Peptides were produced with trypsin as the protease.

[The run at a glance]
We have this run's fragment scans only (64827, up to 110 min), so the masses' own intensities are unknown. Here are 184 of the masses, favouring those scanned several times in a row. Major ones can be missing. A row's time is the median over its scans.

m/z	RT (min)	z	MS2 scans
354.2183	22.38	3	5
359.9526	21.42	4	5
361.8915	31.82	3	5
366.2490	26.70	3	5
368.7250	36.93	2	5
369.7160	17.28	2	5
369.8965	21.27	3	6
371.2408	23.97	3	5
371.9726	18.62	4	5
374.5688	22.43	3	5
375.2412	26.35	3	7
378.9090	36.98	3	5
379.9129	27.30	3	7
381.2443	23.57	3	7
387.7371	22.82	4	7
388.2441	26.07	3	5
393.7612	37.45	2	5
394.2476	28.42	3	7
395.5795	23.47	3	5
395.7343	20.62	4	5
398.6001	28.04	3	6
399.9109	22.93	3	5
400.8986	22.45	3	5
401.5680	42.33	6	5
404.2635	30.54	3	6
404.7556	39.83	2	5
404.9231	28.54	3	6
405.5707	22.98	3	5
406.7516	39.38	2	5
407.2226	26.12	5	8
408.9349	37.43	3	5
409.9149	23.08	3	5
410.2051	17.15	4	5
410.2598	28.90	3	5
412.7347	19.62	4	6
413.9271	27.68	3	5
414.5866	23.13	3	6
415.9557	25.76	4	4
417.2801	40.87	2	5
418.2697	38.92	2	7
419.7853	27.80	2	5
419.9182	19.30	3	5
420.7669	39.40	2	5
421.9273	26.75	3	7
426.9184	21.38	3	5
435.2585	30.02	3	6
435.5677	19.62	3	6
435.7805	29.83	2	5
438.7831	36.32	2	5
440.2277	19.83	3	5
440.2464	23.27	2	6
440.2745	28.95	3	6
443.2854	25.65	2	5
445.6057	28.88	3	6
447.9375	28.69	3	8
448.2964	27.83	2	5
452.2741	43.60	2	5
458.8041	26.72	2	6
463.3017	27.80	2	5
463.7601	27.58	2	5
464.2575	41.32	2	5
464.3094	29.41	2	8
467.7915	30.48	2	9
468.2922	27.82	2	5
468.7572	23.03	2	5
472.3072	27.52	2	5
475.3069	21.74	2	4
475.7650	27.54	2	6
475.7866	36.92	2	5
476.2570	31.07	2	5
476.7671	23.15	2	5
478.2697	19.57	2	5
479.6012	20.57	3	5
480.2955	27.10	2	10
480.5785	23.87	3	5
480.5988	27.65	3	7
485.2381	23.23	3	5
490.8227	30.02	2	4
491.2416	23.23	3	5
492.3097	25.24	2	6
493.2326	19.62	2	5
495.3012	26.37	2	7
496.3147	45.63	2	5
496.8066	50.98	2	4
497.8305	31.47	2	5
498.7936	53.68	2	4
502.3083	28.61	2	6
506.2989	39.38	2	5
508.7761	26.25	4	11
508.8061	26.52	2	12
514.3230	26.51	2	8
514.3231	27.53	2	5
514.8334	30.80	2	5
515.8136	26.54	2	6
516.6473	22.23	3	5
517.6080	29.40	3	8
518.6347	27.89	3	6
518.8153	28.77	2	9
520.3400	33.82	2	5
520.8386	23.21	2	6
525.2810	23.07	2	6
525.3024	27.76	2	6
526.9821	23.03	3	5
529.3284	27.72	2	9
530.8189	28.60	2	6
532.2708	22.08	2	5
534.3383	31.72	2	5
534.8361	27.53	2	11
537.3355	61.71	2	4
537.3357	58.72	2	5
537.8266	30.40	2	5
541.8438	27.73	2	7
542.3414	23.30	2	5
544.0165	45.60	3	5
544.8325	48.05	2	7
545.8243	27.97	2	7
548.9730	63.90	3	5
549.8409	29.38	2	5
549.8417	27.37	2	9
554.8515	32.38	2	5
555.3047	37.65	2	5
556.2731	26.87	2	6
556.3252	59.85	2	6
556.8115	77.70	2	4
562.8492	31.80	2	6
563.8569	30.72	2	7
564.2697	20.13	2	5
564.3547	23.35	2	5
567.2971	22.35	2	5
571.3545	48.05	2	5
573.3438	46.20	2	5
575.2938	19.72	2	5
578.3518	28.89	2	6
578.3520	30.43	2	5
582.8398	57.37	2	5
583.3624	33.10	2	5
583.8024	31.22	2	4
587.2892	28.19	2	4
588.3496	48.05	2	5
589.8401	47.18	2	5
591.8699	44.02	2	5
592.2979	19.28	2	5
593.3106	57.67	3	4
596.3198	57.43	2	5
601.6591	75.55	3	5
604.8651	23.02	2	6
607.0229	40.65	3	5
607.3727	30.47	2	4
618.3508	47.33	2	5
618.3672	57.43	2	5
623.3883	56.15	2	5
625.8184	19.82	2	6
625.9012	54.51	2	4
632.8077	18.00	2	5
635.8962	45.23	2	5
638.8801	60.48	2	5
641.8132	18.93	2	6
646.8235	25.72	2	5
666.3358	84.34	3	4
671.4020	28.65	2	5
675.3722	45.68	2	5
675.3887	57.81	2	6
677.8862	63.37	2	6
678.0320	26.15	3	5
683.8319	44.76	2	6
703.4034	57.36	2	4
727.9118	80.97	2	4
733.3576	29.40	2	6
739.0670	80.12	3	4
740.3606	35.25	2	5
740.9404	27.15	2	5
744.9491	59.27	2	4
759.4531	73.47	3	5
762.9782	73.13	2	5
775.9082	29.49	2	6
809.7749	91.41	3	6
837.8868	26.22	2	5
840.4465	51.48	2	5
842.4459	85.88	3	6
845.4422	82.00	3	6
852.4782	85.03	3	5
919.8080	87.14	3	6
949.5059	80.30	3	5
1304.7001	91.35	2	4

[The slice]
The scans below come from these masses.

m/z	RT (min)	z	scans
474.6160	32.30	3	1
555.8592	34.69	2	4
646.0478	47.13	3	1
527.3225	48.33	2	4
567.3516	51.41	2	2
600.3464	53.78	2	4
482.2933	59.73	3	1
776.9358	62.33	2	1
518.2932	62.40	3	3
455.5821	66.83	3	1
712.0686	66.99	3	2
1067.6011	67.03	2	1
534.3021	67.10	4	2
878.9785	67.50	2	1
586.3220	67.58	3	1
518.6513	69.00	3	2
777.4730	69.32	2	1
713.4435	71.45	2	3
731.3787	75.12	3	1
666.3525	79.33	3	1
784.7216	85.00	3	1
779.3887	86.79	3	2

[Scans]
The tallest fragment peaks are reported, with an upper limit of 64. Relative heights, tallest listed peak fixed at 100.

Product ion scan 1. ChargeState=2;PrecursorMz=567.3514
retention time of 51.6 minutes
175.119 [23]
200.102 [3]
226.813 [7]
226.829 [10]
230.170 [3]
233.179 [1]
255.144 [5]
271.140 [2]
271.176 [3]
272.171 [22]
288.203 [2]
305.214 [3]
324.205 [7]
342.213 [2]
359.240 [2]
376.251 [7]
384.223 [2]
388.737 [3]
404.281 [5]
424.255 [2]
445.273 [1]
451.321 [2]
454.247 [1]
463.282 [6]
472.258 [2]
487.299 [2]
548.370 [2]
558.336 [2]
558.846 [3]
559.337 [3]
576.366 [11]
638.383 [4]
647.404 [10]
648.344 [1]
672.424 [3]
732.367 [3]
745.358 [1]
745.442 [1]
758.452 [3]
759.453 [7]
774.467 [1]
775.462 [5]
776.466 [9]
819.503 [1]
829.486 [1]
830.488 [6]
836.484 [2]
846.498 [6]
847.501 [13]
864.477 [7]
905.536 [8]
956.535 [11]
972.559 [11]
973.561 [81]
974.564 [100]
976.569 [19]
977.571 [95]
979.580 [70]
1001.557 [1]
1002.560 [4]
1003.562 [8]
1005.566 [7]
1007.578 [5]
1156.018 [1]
Peptide call: [+304.2071]-ASIAQAIR
Confidence in the match: very likely, 90%
Other candidates: none in contention
Fragment annotation:
y1: 175.119
y2-NH3: 271.176
y2: 288.203
intact tag: 305.214
y3-NH3: 342.213
y3: 359.240
b1: 376.251
b2-H2O: 445.273
b2: 463.282
y4: 487.299
a3: 548.370
y5: 558.336
b3: 576.366
b4: 647.404
y7: 758.452
b5: 775.462
b6: 846.498

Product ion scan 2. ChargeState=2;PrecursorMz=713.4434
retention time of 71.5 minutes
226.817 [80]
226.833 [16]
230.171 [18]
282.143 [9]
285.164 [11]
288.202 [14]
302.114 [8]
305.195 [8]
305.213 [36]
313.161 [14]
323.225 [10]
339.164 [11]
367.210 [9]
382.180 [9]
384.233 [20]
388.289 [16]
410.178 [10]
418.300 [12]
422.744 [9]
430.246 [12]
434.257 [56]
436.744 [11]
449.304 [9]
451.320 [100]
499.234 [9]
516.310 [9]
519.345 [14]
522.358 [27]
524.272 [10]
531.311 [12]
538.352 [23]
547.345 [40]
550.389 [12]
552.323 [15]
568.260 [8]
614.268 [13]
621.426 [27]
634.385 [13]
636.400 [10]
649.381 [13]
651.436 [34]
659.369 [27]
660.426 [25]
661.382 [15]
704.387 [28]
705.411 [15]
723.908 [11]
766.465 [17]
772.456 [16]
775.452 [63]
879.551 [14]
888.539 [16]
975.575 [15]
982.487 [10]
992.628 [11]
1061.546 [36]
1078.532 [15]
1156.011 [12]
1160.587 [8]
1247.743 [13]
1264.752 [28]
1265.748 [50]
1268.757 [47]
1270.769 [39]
Peptide call: [+304.2071]-EILDLSK[+304.2071]
Confidence in the match: toss-up, 60%
Other candidates: [+304.2071]-EIIDLSK[+304.2071] - long shot, 35%
Mass alone cannot separate the I and L versions.
Fragment annotation (first sequence):
intact tag: 305.213
b1: 434.257
y1: 451.320
a2: 519.345
y2: 538.352
b2: 547.345
y3: 651.436
b3: 660.426
y4: 766.465
b4: 775.452
y5: 879.551
b5: 888.539
b6: 975.575
y6: 992.628

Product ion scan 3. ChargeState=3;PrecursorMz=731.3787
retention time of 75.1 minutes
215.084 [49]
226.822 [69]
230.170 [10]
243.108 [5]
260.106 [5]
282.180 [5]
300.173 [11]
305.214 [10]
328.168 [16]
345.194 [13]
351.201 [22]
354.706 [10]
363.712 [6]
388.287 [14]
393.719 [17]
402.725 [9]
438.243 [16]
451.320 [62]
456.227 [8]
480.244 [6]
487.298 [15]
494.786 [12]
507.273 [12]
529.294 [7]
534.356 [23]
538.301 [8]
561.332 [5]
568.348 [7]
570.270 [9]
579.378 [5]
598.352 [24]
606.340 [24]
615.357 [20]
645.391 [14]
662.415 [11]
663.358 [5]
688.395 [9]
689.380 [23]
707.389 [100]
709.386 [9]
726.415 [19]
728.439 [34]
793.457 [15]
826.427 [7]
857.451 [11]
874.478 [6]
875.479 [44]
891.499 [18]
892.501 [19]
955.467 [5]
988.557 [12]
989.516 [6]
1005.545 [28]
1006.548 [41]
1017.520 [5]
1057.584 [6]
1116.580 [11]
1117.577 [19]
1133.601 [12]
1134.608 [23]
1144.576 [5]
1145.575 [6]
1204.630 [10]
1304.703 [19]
Peptide call: [+304.2071]-SDVTPALSEMMQM[+15.9949]K[+304.2071]
Confidence in the match: near certain, 99%
Other candidates: none in contention
Fragment annotation:
internal PAL: 282.180
intact tag: 305.214
y3^2: 363.712
y1: 451.320
b2: 507.273
y2-CH4SO: 534.356
y2: 598.352
b3: 606.340
y3-CH4SO: 662.415
b4-H2O: 689.380
b4: 707.389
y3-NH3: 709.386
y3: 726.415
y4-CH4SO: 793.457
y4: 857.451
b6: 875.479
b7: 988.557
b8-H2O: 1057.584
b9: 1204.630

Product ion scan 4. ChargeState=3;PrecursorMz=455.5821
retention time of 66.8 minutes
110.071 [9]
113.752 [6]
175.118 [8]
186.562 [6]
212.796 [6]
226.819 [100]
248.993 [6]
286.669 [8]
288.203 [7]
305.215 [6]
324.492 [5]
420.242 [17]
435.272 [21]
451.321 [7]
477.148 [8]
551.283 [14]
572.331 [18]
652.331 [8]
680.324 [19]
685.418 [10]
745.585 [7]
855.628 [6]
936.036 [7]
Peptide call: [+304.2071]-DMELHFLR
Confidence in the match: near certain, 99%
Other candidates: none in contention
Fragment annotation:
imm(H): 110.071
y1: 175.118
y4^2: 286.669
y2: 288.203
intact tag: 305.215
b1: 420.242
y3: 435.272
b2: 551.283
y4: 572.331
a3: 652.331
b3: 680.324
y5: 685.418

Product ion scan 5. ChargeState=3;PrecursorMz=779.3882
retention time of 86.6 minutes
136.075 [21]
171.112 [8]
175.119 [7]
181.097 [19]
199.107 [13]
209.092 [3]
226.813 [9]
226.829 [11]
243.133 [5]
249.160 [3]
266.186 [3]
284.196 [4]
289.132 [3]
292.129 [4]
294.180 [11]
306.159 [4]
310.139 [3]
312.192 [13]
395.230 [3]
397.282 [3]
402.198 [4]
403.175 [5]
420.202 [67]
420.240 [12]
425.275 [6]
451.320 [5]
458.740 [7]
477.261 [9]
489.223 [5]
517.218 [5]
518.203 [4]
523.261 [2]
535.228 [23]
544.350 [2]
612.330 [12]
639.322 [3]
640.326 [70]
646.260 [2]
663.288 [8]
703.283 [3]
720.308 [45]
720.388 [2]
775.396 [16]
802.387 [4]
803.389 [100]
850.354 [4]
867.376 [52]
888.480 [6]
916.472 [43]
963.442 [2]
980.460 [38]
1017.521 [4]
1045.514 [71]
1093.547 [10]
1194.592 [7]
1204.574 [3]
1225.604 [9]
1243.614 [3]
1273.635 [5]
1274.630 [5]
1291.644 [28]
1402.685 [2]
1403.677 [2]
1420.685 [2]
Peptide call: [+304.2071]-DGYYLEPTILFGQN[+0.9840]NMR
Confidence in the match: near certain, 99%
Other candidates: none in contention
Fragment annotation:
imm(Y): 136.075
internal PT-CO: 171.112
y1: 175.119
internal PT-H2O: 181.097
internal PT: 199.107
internal LE: 243.133
y2-NH3: 289.132
internal PTI-H2O: 294.180
y2: 306.159
internal PTI: 312.192
y3-NH3: 403.175
y3: 420.202
b1: 420.240
internal PTIL: 425.275
b2: 477.261
y4-H2O: 517.218
y4-NH3: 518.203
y4: 535.228
a3: 612.330
b3: 640.326
y5-NH3: 646.260
y5: 663.288
y6-NH3: 703.283
y6: 720.308
a4: 775.396
b4: 803.389
y7-NH3: 850.354
y7: 867.376
a5: 888.480
b5: 916.472
y8-NH3: 963.442
y8: 980.460
a6: 1017.521
b6: 1045.514
y9: 1093.547
y10: 1194.592
b8-H2O: 1225.604
b8: 1243.614
y11-H2O: 1273.635
y11-H2O isotope: 1274.630
y11: 1291.644
y12-H2O: 1402.685
y12-H2O isotope: 1403.677
y12: 1420.685

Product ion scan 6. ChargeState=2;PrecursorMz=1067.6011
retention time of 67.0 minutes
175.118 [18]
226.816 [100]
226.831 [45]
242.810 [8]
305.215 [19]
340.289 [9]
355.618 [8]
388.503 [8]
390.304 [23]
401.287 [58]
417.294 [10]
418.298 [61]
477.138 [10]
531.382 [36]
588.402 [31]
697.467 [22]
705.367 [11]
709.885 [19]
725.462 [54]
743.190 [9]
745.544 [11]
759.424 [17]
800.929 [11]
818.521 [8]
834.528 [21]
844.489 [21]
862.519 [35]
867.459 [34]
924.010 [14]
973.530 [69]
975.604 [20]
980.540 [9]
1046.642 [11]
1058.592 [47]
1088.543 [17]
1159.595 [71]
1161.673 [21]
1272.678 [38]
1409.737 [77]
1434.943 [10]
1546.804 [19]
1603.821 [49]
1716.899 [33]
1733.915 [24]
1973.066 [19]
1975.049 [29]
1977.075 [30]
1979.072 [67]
Peptide call: [+304.2071]-LIGHHIADEQVTDILR
Confidence in the match: near certain, 99%
Other candidates: none in contention
Fragment annotation:
y1: 175.118
intact tag: 305.215
a1: 390.304
y3: 401.287
b1: 418.298
b2: 531.382
b3: 588.402
a4: 697.467
y12^2: 705.367
b10^2: 709.885
b4: 725.462
b11^2: 759.424
a5: 834.528
y7: 844.489
b5: 862.519
b13^2: 867.459
b14^2: 924.010
y8: 973.530
b6: 975.604
b15^2: 980.540
b7: 1046.642
precursor-H2O^2: 1058.592
y10: 1159.595
b8: 1161.673
y11: 1272.678
y12: 1409.737
y13: 1546.804
y14: 1603.821
y15: 1716.899
b13: 1733.915

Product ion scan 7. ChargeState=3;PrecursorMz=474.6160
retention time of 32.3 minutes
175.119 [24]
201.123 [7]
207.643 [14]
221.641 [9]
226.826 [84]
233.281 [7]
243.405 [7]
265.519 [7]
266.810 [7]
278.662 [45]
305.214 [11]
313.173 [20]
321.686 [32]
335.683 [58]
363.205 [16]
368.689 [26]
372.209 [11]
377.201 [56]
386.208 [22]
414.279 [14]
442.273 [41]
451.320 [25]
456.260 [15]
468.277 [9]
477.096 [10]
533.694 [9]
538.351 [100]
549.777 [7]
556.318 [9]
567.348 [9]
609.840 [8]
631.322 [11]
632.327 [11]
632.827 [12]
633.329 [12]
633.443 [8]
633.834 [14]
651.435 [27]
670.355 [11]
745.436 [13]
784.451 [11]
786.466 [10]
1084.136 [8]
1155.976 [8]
Peptide call: [+304.2071]-HNNTISK[+304.2071]
Confidence in the match: near certain, 99%
Other candidates: none in contention
Fragment annotation:
internal IS: 201.123
b1^2: 221.641
b2^2: 278.662
intact tag: 305.214
b3^2: 335.683
b4-H2O^2: 377.201
b4^2: 386.208
a1: 414.279
b1: 442.273
y1: 451.320
y2: 538.351
b2: 556.318
y3: 651.435
b3: 670.355

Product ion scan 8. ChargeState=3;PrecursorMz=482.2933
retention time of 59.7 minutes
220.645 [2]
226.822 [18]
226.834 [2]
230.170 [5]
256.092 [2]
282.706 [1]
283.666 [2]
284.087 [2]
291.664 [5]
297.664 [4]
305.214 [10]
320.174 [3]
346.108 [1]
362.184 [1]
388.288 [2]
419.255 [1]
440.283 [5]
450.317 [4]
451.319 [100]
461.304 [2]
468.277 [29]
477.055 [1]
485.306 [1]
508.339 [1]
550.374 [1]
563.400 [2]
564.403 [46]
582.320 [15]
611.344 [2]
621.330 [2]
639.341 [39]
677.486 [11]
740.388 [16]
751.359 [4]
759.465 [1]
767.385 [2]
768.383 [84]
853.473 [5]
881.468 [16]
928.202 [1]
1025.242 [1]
Peptide call: [+304.2071]-YNGELIK[+304.2071]
Confidence in the match: near certain, 99%
Other candidates: none in contention
Fragment annotation:
y2^2: 282.706
intact tag: 305.214
a1: 440.283
y1: 451.319
b1: 468.277
y2: 564.403
b2: 582.320
a3: 611.344
b3-H2O: 621.330
b3: 639.341
y3: 677.486
a4: 740.388
b4-NH3: 751.359
b4: 768.383
a5: 853.473
b5: 881.468

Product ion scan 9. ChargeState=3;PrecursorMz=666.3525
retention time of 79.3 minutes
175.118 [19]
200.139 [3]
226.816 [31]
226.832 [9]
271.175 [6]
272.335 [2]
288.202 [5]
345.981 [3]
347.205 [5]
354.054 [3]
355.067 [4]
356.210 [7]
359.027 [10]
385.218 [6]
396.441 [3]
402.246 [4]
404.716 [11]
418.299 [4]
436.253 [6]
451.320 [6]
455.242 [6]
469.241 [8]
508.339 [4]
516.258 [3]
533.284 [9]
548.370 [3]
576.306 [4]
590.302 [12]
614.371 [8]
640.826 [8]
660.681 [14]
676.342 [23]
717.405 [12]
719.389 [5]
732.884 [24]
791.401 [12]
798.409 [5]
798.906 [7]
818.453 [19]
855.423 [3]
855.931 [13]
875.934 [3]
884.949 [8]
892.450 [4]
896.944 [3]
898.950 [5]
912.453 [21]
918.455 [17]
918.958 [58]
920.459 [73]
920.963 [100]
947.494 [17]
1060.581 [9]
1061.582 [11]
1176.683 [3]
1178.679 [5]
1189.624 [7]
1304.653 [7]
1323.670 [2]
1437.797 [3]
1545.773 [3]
Peptide call: [+304.2071]-MTRDEIETALMNIR
Confidence in the match: near certain, 99%
Other candidates: none in contention
Fragment annotation:
y1: 175.118
y2-NH3: 271.175
y2: 288.202
b3^2: 347.205
y3-NH3: 385.218
y3: 402.246
b4^2: 404.716
b1: 436.253
b5^2: 469.241
y4-NH3: 516.258
y4: 533.284
b7^2: 590.302
b8^2: 640.826
precursor-NH3^3: 660.681
b9^2: 676.342
y6: 717.405
b10^2: 732.884
b4-NH3: 791.401
b11^2: 798.409
b11^2 isotope: 798.906
y7: 818.453
b12^2: 855.423
y8: 947.494
y9: 1060.581
y9 isotope: 1061.582
y10: 1189.624
y11: 1304.653

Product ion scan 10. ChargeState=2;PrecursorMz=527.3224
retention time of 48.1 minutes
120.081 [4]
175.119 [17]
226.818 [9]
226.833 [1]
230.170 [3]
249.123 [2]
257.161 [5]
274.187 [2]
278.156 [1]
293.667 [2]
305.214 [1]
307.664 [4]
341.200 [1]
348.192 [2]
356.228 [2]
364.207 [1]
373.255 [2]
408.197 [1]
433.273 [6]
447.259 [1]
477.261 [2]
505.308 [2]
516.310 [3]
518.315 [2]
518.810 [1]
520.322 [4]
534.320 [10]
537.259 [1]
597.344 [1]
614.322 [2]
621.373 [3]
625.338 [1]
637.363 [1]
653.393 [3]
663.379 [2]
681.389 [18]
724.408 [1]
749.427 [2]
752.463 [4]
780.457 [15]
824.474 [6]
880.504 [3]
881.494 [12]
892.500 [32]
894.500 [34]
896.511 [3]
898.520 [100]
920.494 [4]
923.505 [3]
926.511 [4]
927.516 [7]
Peptide call: no peptide assigned

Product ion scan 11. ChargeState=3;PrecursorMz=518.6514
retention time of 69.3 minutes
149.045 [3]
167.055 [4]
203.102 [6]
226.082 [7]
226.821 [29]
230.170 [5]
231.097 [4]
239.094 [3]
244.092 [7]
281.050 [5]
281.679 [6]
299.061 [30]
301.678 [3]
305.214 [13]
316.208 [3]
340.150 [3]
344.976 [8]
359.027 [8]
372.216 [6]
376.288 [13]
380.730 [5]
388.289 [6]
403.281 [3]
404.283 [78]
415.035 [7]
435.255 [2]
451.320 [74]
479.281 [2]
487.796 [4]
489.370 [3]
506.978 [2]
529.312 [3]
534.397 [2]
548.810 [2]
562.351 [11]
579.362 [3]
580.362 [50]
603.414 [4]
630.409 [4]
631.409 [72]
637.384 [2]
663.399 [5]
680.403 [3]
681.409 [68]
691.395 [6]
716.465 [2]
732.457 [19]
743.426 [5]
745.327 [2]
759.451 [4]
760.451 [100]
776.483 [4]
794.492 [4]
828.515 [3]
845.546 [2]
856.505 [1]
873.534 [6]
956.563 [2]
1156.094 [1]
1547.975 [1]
Peptide call: [+304.2071]-VINELTEK[+304.2071]
Confidence in the match: near certain, 99%
Other candidates: none in contention
Fragment annotation:
internal TE-CO: 203.102
internal NE-H2O: 226.082
internal TE: 231.097
internal NE: 244.092
y2-H2O^2: 281.679
intact tag: 305.214
a1: 376.288
b1: 404.283
y1: 451.320
a2: 489.370
y2-H2O: 562.351
y2: 580.362
a3: 603.414
b3: 631.409
y3-H2O: 663.399
y3: 681.409
a4: 732.457
b4-NH3: 743.426
b4: 760.451
y4-H2O: 776.483
y4: 794.492
a5: 845.546
b5-NH3: 856.505
b5: 873.534

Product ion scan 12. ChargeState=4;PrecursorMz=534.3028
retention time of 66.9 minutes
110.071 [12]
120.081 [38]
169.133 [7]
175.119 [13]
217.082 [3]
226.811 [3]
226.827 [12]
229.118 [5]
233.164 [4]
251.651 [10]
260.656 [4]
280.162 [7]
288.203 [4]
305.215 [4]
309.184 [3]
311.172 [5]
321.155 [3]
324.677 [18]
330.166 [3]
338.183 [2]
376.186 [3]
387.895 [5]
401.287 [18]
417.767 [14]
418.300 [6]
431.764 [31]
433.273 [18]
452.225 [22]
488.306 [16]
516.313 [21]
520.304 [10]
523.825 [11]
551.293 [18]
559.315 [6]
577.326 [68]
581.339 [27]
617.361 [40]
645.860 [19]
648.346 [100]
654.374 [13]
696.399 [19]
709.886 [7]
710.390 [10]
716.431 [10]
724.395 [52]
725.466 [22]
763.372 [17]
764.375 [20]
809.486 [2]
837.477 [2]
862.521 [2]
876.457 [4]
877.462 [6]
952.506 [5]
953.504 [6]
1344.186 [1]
Same neutral mass as scan 6, in a different charge state and at about the same time. The peaks in common include that scan's b1, b4, b5, b10^2, y1 and y3.
Peptide call: [+304.2071]-LIGHHIADEQVTDILR
Confidence in the match: near certain, 99%
Other candidates: none in contention
Fragment annotation:
imm(H): 110.071
y1: 175.119
y2: 288.203
intact tag: 305.215
y5^2: 309.184
internal TDI: 330.166
b8^3: 387.895
y3: 401.287
b1: 418.300
b5^2: 431.764
b6^2: 488.306
y4: 516.313
b7^2: 523.825
b8^2: 581.339
y5: 617.361
b9^2: 645.860
b10^2: 709.886
b10^2 isotope: 710.390
y6: 716.431
b4: 725.466
b5: 862.521
Apparently also in the isolation window: [+304.2071]-QSGFLDPVNYR, charge 3, m/z 533.95; its peaks: y2 338.183, y3 452.225, b2 520.304, y4 551.293, b3 577.326, y5 648.346, b4 724.395, y6 763.372, b5 837.477, y7 876.457, b6 952.506

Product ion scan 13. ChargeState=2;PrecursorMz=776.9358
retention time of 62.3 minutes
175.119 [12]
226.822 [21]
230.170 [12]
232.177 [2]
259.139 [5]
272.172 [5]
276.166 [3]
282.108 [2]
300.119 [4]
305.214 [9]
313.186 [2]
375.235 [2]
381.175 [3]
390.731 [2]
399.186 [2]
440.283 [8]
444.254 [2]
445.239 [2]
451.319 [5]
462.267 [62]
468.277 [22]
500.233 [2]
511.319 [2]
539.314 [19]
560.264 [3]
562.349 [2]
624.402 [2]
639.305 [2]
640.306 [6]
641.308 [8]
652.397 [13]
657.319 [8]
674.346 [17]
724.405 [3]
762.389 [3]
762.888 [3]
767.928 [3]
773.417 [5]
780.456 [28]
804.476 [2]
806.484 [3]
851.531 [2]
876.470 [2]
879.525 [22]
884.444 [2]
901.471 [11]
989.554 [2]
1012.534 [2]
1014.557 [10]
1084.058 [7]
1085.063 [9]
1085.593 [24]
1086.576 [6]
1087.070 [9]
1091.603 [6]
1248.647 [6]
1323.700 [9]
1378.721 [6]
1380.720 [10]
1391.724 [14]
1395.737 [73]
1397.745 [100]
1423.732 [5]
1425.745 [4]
Peptide call: [+304.2071]-YAIQVPDSVTR
Confidence in the match: near certain, 99%
Other candidates: none in contention
Fragment annotation:
y1: 175.119
y2-NH3: 259.139
y2: 276.166
internal PDS-H2O: 282.108
internal PDS: 300.119
intact tag: 305.214
internal AIQ: 313.186
y3: 375.235
internal VPDS: 399.186
a1: 440.283
y4-H2O: 444.254
y4-NH3: 445.239
y4: 462.267
b1: 468.277
internal PDSVT: 500.233
a2: 511.319
b2: 539.314
y5-NH3: 560.264
a3: 624.402
b3: 652.397
y6-NH3: 657.319
y6: 674.346
precursor-H2O^2: 767.928
y7: 773.417
b4: 780.456
a5: 851.531
b5: 879.525
y8-NH3: 884.444
y8: 901.471
y9: 1014.557
y10: 1085.593
b7: 1091.603

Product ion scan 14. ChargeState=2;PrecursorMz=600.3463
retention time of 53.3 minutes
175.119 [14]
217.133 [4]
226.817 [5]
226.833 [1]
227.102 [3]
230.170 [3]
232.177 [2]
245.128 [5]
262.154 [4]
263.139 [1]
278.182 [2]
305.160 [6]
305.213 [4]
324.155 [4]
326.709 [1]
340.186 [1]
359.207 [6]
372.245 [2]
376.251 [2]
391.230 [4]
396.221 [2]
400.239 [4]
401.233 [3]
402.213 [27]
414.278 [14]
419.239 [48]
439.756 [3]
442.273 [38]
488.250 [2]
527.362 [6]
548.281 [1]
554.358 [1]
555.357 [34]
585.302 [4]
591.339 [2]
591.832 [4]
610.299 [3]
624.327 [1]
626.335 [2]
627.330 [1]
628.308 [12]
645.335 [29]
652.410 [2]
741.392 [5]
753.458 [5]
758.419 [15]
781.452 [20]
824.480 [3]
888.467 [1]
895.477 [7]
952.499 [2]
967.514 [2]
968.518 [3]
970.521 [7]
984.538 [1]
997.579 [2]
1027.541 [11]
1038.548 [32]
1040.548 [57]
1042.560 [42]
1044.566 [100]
Peptide call: [+304.2071]-HLPEPFR
Confidence in the match: near certain, 99%
Other candidates: none in contention
Fragment annotation:
y1: 175.119
internal PF-CO: 217.133
internal PE: 227.102
internal PF: 245.128
y2-NH3: 305.160
intact tag: 305.213
internal PEP: 324.155
internal LPE: 340.186
b4^2: 391.230
y3-NH3: 402.213
a1: 414.278
y3: 419.239
b5^2: 439.756
b1: 442.273
a2: 527.362
y4: 548.281
b2: 555.357
precursor-H2O^2: 591.339
precursor-NH3^2: 591.832
y5-H2O: 627.330
y5-NH3: 628.308
y5: 645.335
b3: 652.410
y6-NH3: 741.392
a4: 753.458
y6: 758.419
b4: 781.452

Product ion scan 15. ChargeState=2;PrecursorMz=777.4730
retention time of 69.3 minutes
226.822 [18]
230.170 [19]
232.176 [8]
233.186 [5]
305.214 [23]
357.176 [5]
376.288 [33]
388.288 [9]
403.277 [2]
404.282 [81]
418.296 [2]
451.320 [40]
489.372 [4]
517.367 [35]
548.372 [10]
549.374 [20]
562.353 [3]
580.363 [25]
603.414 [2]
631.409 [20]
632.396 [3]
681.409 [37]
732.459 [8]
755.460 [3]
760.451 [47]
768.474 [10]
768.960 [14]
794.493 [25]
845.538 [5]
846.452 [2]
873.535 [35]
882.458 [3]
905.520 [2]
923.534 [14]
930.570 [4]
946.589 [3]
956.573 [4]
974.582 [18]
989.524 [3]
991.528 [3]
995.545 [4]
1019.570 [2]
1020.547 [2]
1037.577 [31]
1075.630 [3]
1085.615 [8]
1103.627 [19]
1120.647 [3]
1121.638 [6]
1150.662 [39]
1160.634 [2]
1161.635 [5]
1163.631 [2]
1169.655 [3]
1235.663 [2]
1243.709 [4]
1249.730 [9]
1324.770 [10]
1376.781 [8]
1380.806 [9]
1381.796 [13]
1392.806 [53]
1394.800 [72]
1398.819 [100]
The same neutral mass as scan 11, at another charge and at about the same time. Recurring here: that scan's b1, b3, b4, b5, y1, y2, y3 and y4.
Peptide call: [+304.2071]-VINELTEK[+304.2071]
Confidence in the match: near certain, 99%
Other candidates: none in contention
Fragment annotation:
intact tag: 305.214
internal INE: 357.176
a1: 376.288
b1: 404.282
y1: 451.320
a2: 489.372
b2: 517.367
y2-H2O: 562.353
y2: 580.363
a3: 603.414
b3: 631.409
y3: 681.409
a4: 732.459
b4: 760.451
precursor-H2O^2: 768.474
precursor-NH3^2: 768.960
y4: 794.493
a5: 845.538
b5: 873.535
y5-H2O: 905.520
y5: 923.534
a6: 946.589
b6-H2O: 956.573
b6: 974.582
y6-H2O: 1019.570
y6-NH3: 1020.547
y6: 1037.577
a7: 1075.630
b7-H2O: 1085.615
b7: 1103.627
y7: 1150.662

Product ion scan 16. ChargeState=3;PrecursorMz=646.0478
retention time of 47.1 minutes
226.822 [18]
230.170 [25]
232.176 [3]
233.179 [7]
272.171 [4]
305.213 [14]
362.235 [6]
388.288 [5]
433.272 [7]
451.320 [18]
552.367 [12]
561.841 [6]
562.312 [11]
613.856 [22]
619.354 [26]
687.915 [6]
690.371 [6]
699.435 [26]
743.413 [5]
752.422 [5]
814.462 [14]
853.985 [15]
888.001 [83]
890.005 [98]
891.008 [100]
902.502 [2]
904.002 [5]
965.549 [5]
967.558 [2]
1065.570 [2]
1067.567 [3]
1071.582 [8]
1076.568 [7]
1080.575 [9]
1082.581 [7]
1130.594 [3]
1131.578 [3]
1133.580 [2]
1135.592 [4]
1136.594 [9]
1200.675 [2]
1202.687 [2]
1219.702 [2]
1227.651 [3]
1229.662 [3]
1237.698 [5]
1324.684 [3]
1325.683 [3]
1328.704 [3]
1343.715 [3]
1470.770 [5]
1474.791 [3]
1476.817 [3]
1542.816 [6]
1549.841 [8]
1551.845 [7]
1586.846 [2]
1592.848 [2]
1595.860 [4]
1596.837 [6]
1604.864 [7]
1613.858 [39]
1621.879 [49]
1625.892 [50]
Peptide call: [+304.2071]-GAEQK[+304.2071]DFTK[+304.2071]
Confidence in the match: near certain, 99%
Other candidates: none in contention
Fragment annotation:
intact tag: 305.213
b1: 362.235
b2: 433.272
y1: 451.320
y2: 552.367
b5^2: 561.841
b3: 562.312
b6^2: 619.354
y6^2: 687.915
b4: 690.371
y3: 699.435
b8^2: 743.413
y4: 814.462
b6: 1237.698

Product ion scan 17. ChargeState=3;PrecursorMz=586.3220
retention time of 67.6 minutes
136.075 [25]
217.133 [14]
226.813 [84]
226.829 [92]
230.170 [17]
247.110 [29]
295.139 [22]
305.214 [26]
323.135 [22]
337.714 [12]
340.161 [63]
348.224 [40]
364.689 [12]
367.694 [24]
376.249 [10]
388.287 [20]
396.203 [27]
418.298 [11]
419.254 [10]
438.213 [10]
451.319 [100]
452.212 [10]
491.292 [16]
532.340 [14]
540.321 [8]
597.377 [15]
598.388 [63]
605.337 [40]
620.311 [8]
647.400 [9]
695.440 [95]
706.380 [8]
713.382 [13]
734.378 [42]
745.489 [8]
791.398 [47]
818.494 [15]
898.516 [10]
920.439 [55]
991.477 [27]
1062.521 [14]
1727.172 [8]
Peptide call: [+304.2071]-WNEGEAAPFK[+304.2071]
Confidence in the match: near certain, 99%
Other candidates: none in contention
Fragment annotation:
intact tag: 305.214
y3^2: 348.224
y5^2: 419.254
y1: 451.319
b1: 491.292
y2: 598.388
b2: 605.337
y3: 695.440
a3: 706.380
b3: 734.378
b4: 791.398
b5: 920.439
b6: 991.477
b7: 1062.521

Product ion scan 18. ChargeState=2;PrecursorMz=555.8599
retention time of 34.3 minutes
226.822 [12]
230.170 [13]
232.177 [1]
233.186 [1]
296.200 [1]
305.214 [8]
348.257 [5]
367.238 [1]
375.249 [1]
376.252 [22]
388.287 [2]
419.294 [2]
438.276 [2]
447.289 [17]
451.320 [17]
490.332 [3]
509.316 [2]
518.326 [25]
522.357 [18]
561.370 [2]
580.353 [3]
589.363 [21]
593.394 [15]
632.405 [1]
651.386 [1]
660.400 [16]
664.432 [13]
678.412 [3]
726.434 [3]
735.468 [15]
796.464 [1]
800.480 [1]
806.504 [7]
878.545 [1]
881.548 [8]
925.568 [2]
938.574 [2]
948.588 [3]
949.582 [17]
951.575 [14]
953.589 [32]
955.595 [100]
Peptide call: unassigned

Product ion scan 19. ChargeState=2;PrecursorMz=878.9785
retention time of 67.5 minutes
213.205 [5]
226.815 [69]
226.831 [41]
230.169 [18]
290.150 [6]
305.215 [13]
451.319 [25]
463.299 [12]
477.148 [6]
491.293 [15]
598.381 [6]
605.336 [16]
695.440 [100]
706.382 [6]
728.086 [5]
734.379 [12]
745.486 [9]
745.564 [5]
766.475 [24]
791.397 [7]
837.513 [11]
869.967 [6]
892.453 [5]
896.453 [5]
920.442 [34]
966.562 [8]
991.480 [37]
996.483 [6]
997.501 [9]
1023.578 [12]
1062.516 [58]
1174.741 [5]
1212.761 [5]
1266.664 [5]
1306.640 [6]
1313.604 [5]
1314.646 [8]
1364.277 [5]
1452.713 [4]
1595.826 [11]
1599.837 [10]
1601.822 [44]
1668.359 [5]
The same neutral mass as scan 17, in a different charge state and at about the same time. Shared peaks include scan 17's b3, b4, b5, b6, b7, y1, y2 and y3.
Peptide call: [+304.2071]-WNEGEAAPFK[+304.2071]
Confidence in the match: near certain, 99%
Other candidates: none in contention
Fragment annotation:
intact tag: 305.215
y1: 451.319
a1: 463.299
b1: 491.293
y2: 598.381
b2: 605.336
y3: 695.440
a3: 706.382
b3: 734.379
y4: 766.475
b4: 791.397
y5: 837.513
precursor-H2O^2: 869.967
a5: 892.453
b5: 920.442
y6: 966.562
b6: 991.480
y7: 1023.578
b7: 1062.516
y9: 1266.664
b9: 1306.640

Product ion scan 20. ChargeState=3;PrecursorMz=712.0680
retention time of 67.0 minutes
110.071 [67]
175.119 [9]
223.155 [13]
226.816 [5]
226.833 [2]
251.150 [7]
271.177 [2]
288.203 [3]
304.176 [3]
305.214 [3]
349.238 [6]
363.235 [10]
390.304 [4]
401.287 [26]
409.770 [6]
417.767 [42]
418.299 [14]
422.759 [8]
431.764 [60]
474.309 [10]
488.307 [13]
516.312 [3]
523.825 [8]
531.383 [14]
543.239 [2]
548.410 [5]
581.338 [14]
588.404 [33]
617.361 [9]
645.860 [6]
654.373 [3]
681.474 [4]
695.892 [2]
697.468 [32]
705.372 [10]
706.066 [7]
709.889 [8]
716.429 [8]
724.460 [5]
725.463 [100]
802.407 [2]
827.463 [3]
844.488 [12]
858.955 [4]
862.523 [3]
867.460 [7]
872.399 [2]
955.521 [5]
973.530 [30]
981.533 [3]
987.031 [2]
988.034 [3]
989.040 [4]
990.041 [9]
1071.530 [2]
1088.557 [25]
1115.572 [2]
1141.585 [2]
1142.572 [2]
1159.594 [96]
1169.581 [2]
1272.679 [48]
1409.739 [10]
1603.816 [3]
The same neutral mass as scan 12, in a different charge state and at about the same time. The peaks in common include that scan's b9^2, b10^2, y1, y2, y3, y4, y5 and y6.
Peptide call: [+304.2071]-LIGHHIADEQVTDILR
Confidence in the match: near certain, 99%
Other candidates: none in contention
Fragment annotation:
imm(H): 110.071
y1: 175.119
internal HI-CO: 223.155
internal HI: 251.150
y2-NH3: 271.177
y2: 288.203
intact tag: 305.214
b4^2: 363.235
a1: 390.304
y3: 401.287
b1: 418.299
b5-H2O^2: 422.759
b5^2: 431.764
b6^2: 488.307
y4: 516.312
b7^2: 523.825
b2: 531.383
b8^2: 581.338
b3: 588.404
y5: 617.361
b9^2: 645.860
a4: 697.468
y12^2: 705.372
precursor-H2O^3: 706.066
b10^2: 709.889
y6: 716.429
b4: 725.463
y14^2: 802.407
y7-NH3: 827.463
y7: 844.488
y15^2: 858.955
b5: 862.523
b13^2: 867.460
y8-H2O: 955.521
y8: 973.530
y9-NH3: 1071.530
y9: 1088.557
y10-H2O: 1141.585
y10-NH3: 1142.572
y10: 1159.594
y11: 1272.679
y12: 1409.739
y14: 1603.816

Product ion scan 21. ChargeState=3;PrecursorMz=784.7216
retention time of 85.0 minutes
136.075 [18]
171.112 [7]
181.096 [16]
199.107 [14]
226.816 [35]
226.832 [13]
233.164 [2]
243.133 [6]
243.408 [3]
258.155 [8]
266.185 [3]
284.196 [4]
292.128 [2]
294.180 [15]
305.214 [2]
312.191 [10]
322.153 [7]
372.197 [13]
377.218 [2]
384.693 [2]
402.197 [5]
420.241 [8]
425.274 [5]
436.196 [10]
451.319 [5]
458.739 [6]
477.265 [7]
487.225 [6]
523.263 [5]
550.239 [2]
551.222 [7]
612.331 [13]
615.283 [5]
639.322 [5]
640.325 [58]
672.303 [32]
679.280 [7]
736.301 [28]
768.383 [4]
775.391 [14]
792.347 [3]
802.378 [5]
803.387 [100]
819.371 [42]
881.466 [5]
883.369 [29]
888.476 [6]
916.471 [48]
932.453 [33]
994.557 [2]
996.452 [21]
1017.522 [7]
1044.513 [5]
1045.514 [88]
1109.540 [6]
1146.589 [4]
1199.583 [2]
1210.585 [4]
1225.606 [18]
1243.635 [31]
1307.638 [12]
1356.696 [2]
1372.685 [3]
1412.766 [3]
Against scan 5, the neutral mass is about 16.00 Da heavier. Shared peaks include that scan's b1, b2, b3, b4, b5 and b6. Shifted by that mass: scan 5's y2 to 322.153, y3 to 436.196, y4 to 551.222, y5 to 679.280, y6 to 736.301.
Peptide call: [+304.2071]-DGYYLEPTILFGQN[+0.9840]NM[+15.9949]R
Confidence in the match: likely, 75%
Other candidates: [+304.2071]-DGYYLEPTILFGQ[+0.9840]NNM[+15.9949]R - long shot, 25%
The peaks do not settle the modification site.
Fragment annotation (first sequence):
imm(Y): 136.075
internal PT-CO: 171.112
internal PT-H2O: 181.096
internal PT: 199.107
internal LE: 243.133
y2-CH4SO: 258.155
internal PTI-H2O: 294.180
intact tag: 305.214
internal PTI: 312.191
y2: 322.153
y3-CH4SO: 372.197
b1: 420.241
internal PTIL: 425.274
y3: 436.196
b2: 477.265
y4-CH4SO: 487.225
y4: 551.222
a3: 612.331
y5-CH4SO: 615.283
b3: 640.325
y6-CH4SO: 672.303
y5: 679.280
y6: 736.301
y13^2: 775.391
b4: 803.387
y7-CH4SO: 819.371
y7: 883.369
a5: 888.476
b5: 916.471
y8-CH4SO: 932.453
y8: 996.452
a6: 1017.522
b6: 1045.514
y9: 1109.540
y10-CH4SO: 1146.589
y10: 1210.585
b8-H2O: 1225.606
y11-CH4SO: 1243.635
y11: 1307.638
b9: 1356.696
y12-CH4SO: 1372.685

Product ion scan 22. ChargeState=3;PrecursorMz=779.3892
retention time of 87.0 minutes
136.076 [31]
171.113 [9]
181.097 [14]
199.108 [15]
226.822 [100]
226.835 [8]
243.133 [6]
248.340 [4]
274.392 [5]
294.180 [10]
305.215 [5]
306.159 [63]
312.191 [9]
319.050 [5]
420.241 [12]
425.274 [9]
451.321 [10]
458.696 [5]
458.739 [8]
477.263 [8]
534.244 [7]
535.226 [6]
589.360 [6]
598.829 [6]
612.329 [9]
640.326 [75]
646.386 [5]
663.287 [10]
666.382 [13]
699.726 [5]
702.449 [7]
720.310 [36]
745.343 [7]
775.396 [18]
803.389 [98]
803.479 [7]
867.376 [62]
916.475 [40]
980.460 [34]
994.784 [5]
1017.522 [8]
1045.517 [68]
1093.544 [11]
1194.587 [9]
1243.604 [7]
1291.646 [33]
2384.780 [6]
Same precursor as scan 5 and at about the same time. A modification may sit on another residue here, which would move the fragments between the two sites. Recurring here: that scan's y4, y5, y6, y7, y8, y9, y10 and y11.
Peptide call: [+304.2071]-DGYYLEPTILFGQNN[+0.9840]MR
Confidence in the match: likely, 80%
Other candidates: [+304.2071]-DGYYLEPTILFGQ[+0.9840]NNMR - long shot, 15%
The peaks do not settle the modification site.
Fragment annotation (first sequence):
imm(Y): 136.076
internal PT-CO: 171.113
internal PT-H2O: 181.097
internal PT: 199.108
internal LE: 243.133
internal PTI-H2O: 294.180
intact tag: 305.215
y2: 306.159
internal PTI: 312.191
b1: 420.241
internal PTIL: 425.274
b2: 477.263
y4: 535.226
a3: 612.329
b3: 640.326
y5: 663.287
y6: 720.310
a4: 775.396
b4: 803.389
y7: 867.376
b5: 916.475
y8: 980.460
a6: 1017.522
b6: 1045.517
y9: 1093.544
y10: 1194.587
y11: 1291.646

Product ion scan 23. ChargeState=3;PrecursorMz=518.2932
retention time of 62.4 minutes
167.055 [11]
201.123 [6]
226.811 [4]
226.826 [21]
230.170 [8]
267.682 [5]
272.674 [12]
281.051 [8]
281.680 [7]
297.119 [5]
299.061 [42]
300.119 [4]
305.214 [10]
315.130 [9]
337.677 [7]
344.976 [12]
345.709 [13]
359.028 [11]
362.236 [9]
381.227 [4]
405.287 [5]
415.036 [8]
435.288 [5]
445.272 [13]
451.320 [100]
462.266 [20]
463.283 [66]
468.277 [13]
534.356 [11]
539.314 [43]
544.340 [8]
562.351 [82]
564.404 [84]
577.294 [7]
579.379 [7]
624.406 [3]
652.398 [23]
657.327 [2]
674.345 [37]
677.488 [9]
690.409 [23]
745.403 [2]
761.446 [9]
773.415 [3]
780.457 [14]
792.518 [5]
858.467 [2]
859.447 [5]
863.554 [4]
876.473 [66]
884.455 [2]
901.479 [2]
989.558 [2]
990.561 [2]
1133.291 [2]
Same neutral mass as scan 13, at another charge and at about the same time. Recurring here: scan 13's b1, b2, b3, b4, y4, y6, y7 and y8.
Peptide call: [+304.2071]-YAIQVPDSVTR
Confidence in the match: near certain, 99%
Other candidates: none in contention
Fragment annotation:
intact tag: 305.214
y6^2: 337.677
y4: 462.266
b1: 468.277
b2: 539.314
y5: 577.294
a3: 624.406
b3: 652.398
y6: 674.345
y7: 773.415
b4: 780.457
y8: 901.479
Apparently also in the isolation window: [+304.2071]-GTVQADILK[+304.2071], charge 3, m/z 518.32; its peaks: y1 451.320, b2 463.283, b3 562.351, y2 564.404, y3 677.488, b4 690.409, b5 761.446, y4 792.518, y5 863.554, b6 876.473, b7 989.558

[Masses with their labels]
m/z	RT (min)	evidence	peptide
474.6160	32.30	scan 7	[+304.2071]-HNNTISK[+304.2071]
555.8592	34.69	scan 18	unknown
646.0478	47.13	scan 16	[+304.2071]-GAEQK[+304.2071]DFTK[+304.2071]
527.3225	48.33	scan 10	unknown
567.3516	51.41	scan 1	[+304.2071]-ASIAQAIR
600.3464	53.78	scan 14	[+304.2071]-HLPEPFR
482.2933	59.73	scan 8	[+304.2071]-YNGELIK[+304.2071]
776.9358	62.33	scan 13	[+304.2071]-YAIQVPDSVTR
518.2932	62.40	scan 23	[+304.2071]-YAIQVPDSVTR
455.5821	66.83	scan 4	[+304.2071]-DMELHFLR
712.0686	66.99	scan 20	[+304.2071]-LIGHHIADEQVTDILR
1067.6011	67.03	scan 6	[+304.2071]-LIGHHIADEQVTDILR
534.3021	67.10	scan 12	[+304.2071]-LIGHHIADEQVTDILR
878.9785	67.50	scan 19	[+304.2071]-WNEGEAAPFK[+304.2071]
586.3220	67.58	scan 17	[+304.2071]-WNEGEAAPFK[+304.2071]
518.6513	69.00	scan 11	[+304.2071]-VINELTEK[+304.2071]
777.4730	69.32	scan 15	[+304.2071]-VINELTEK[+304.2071]
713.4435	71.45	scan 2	[+304.2071]-EILDLSK[+304.2071] (I or L uncertain)
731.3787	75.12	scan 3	[+304.2071]-SDVTPALSEMMQM[+15.9949]K[+304.2071]
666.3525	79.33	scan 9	[+304.2071]-MTRDEIETALMNIR
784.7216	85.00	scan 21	[+304.2071]-DGYYLEPTILFGQN[+0.9840]NM[+15.9949]R (site uncertain)
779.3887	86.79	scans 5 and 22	[+304.2071]-DGYYLEPTILFGQN[+0.9840]NMR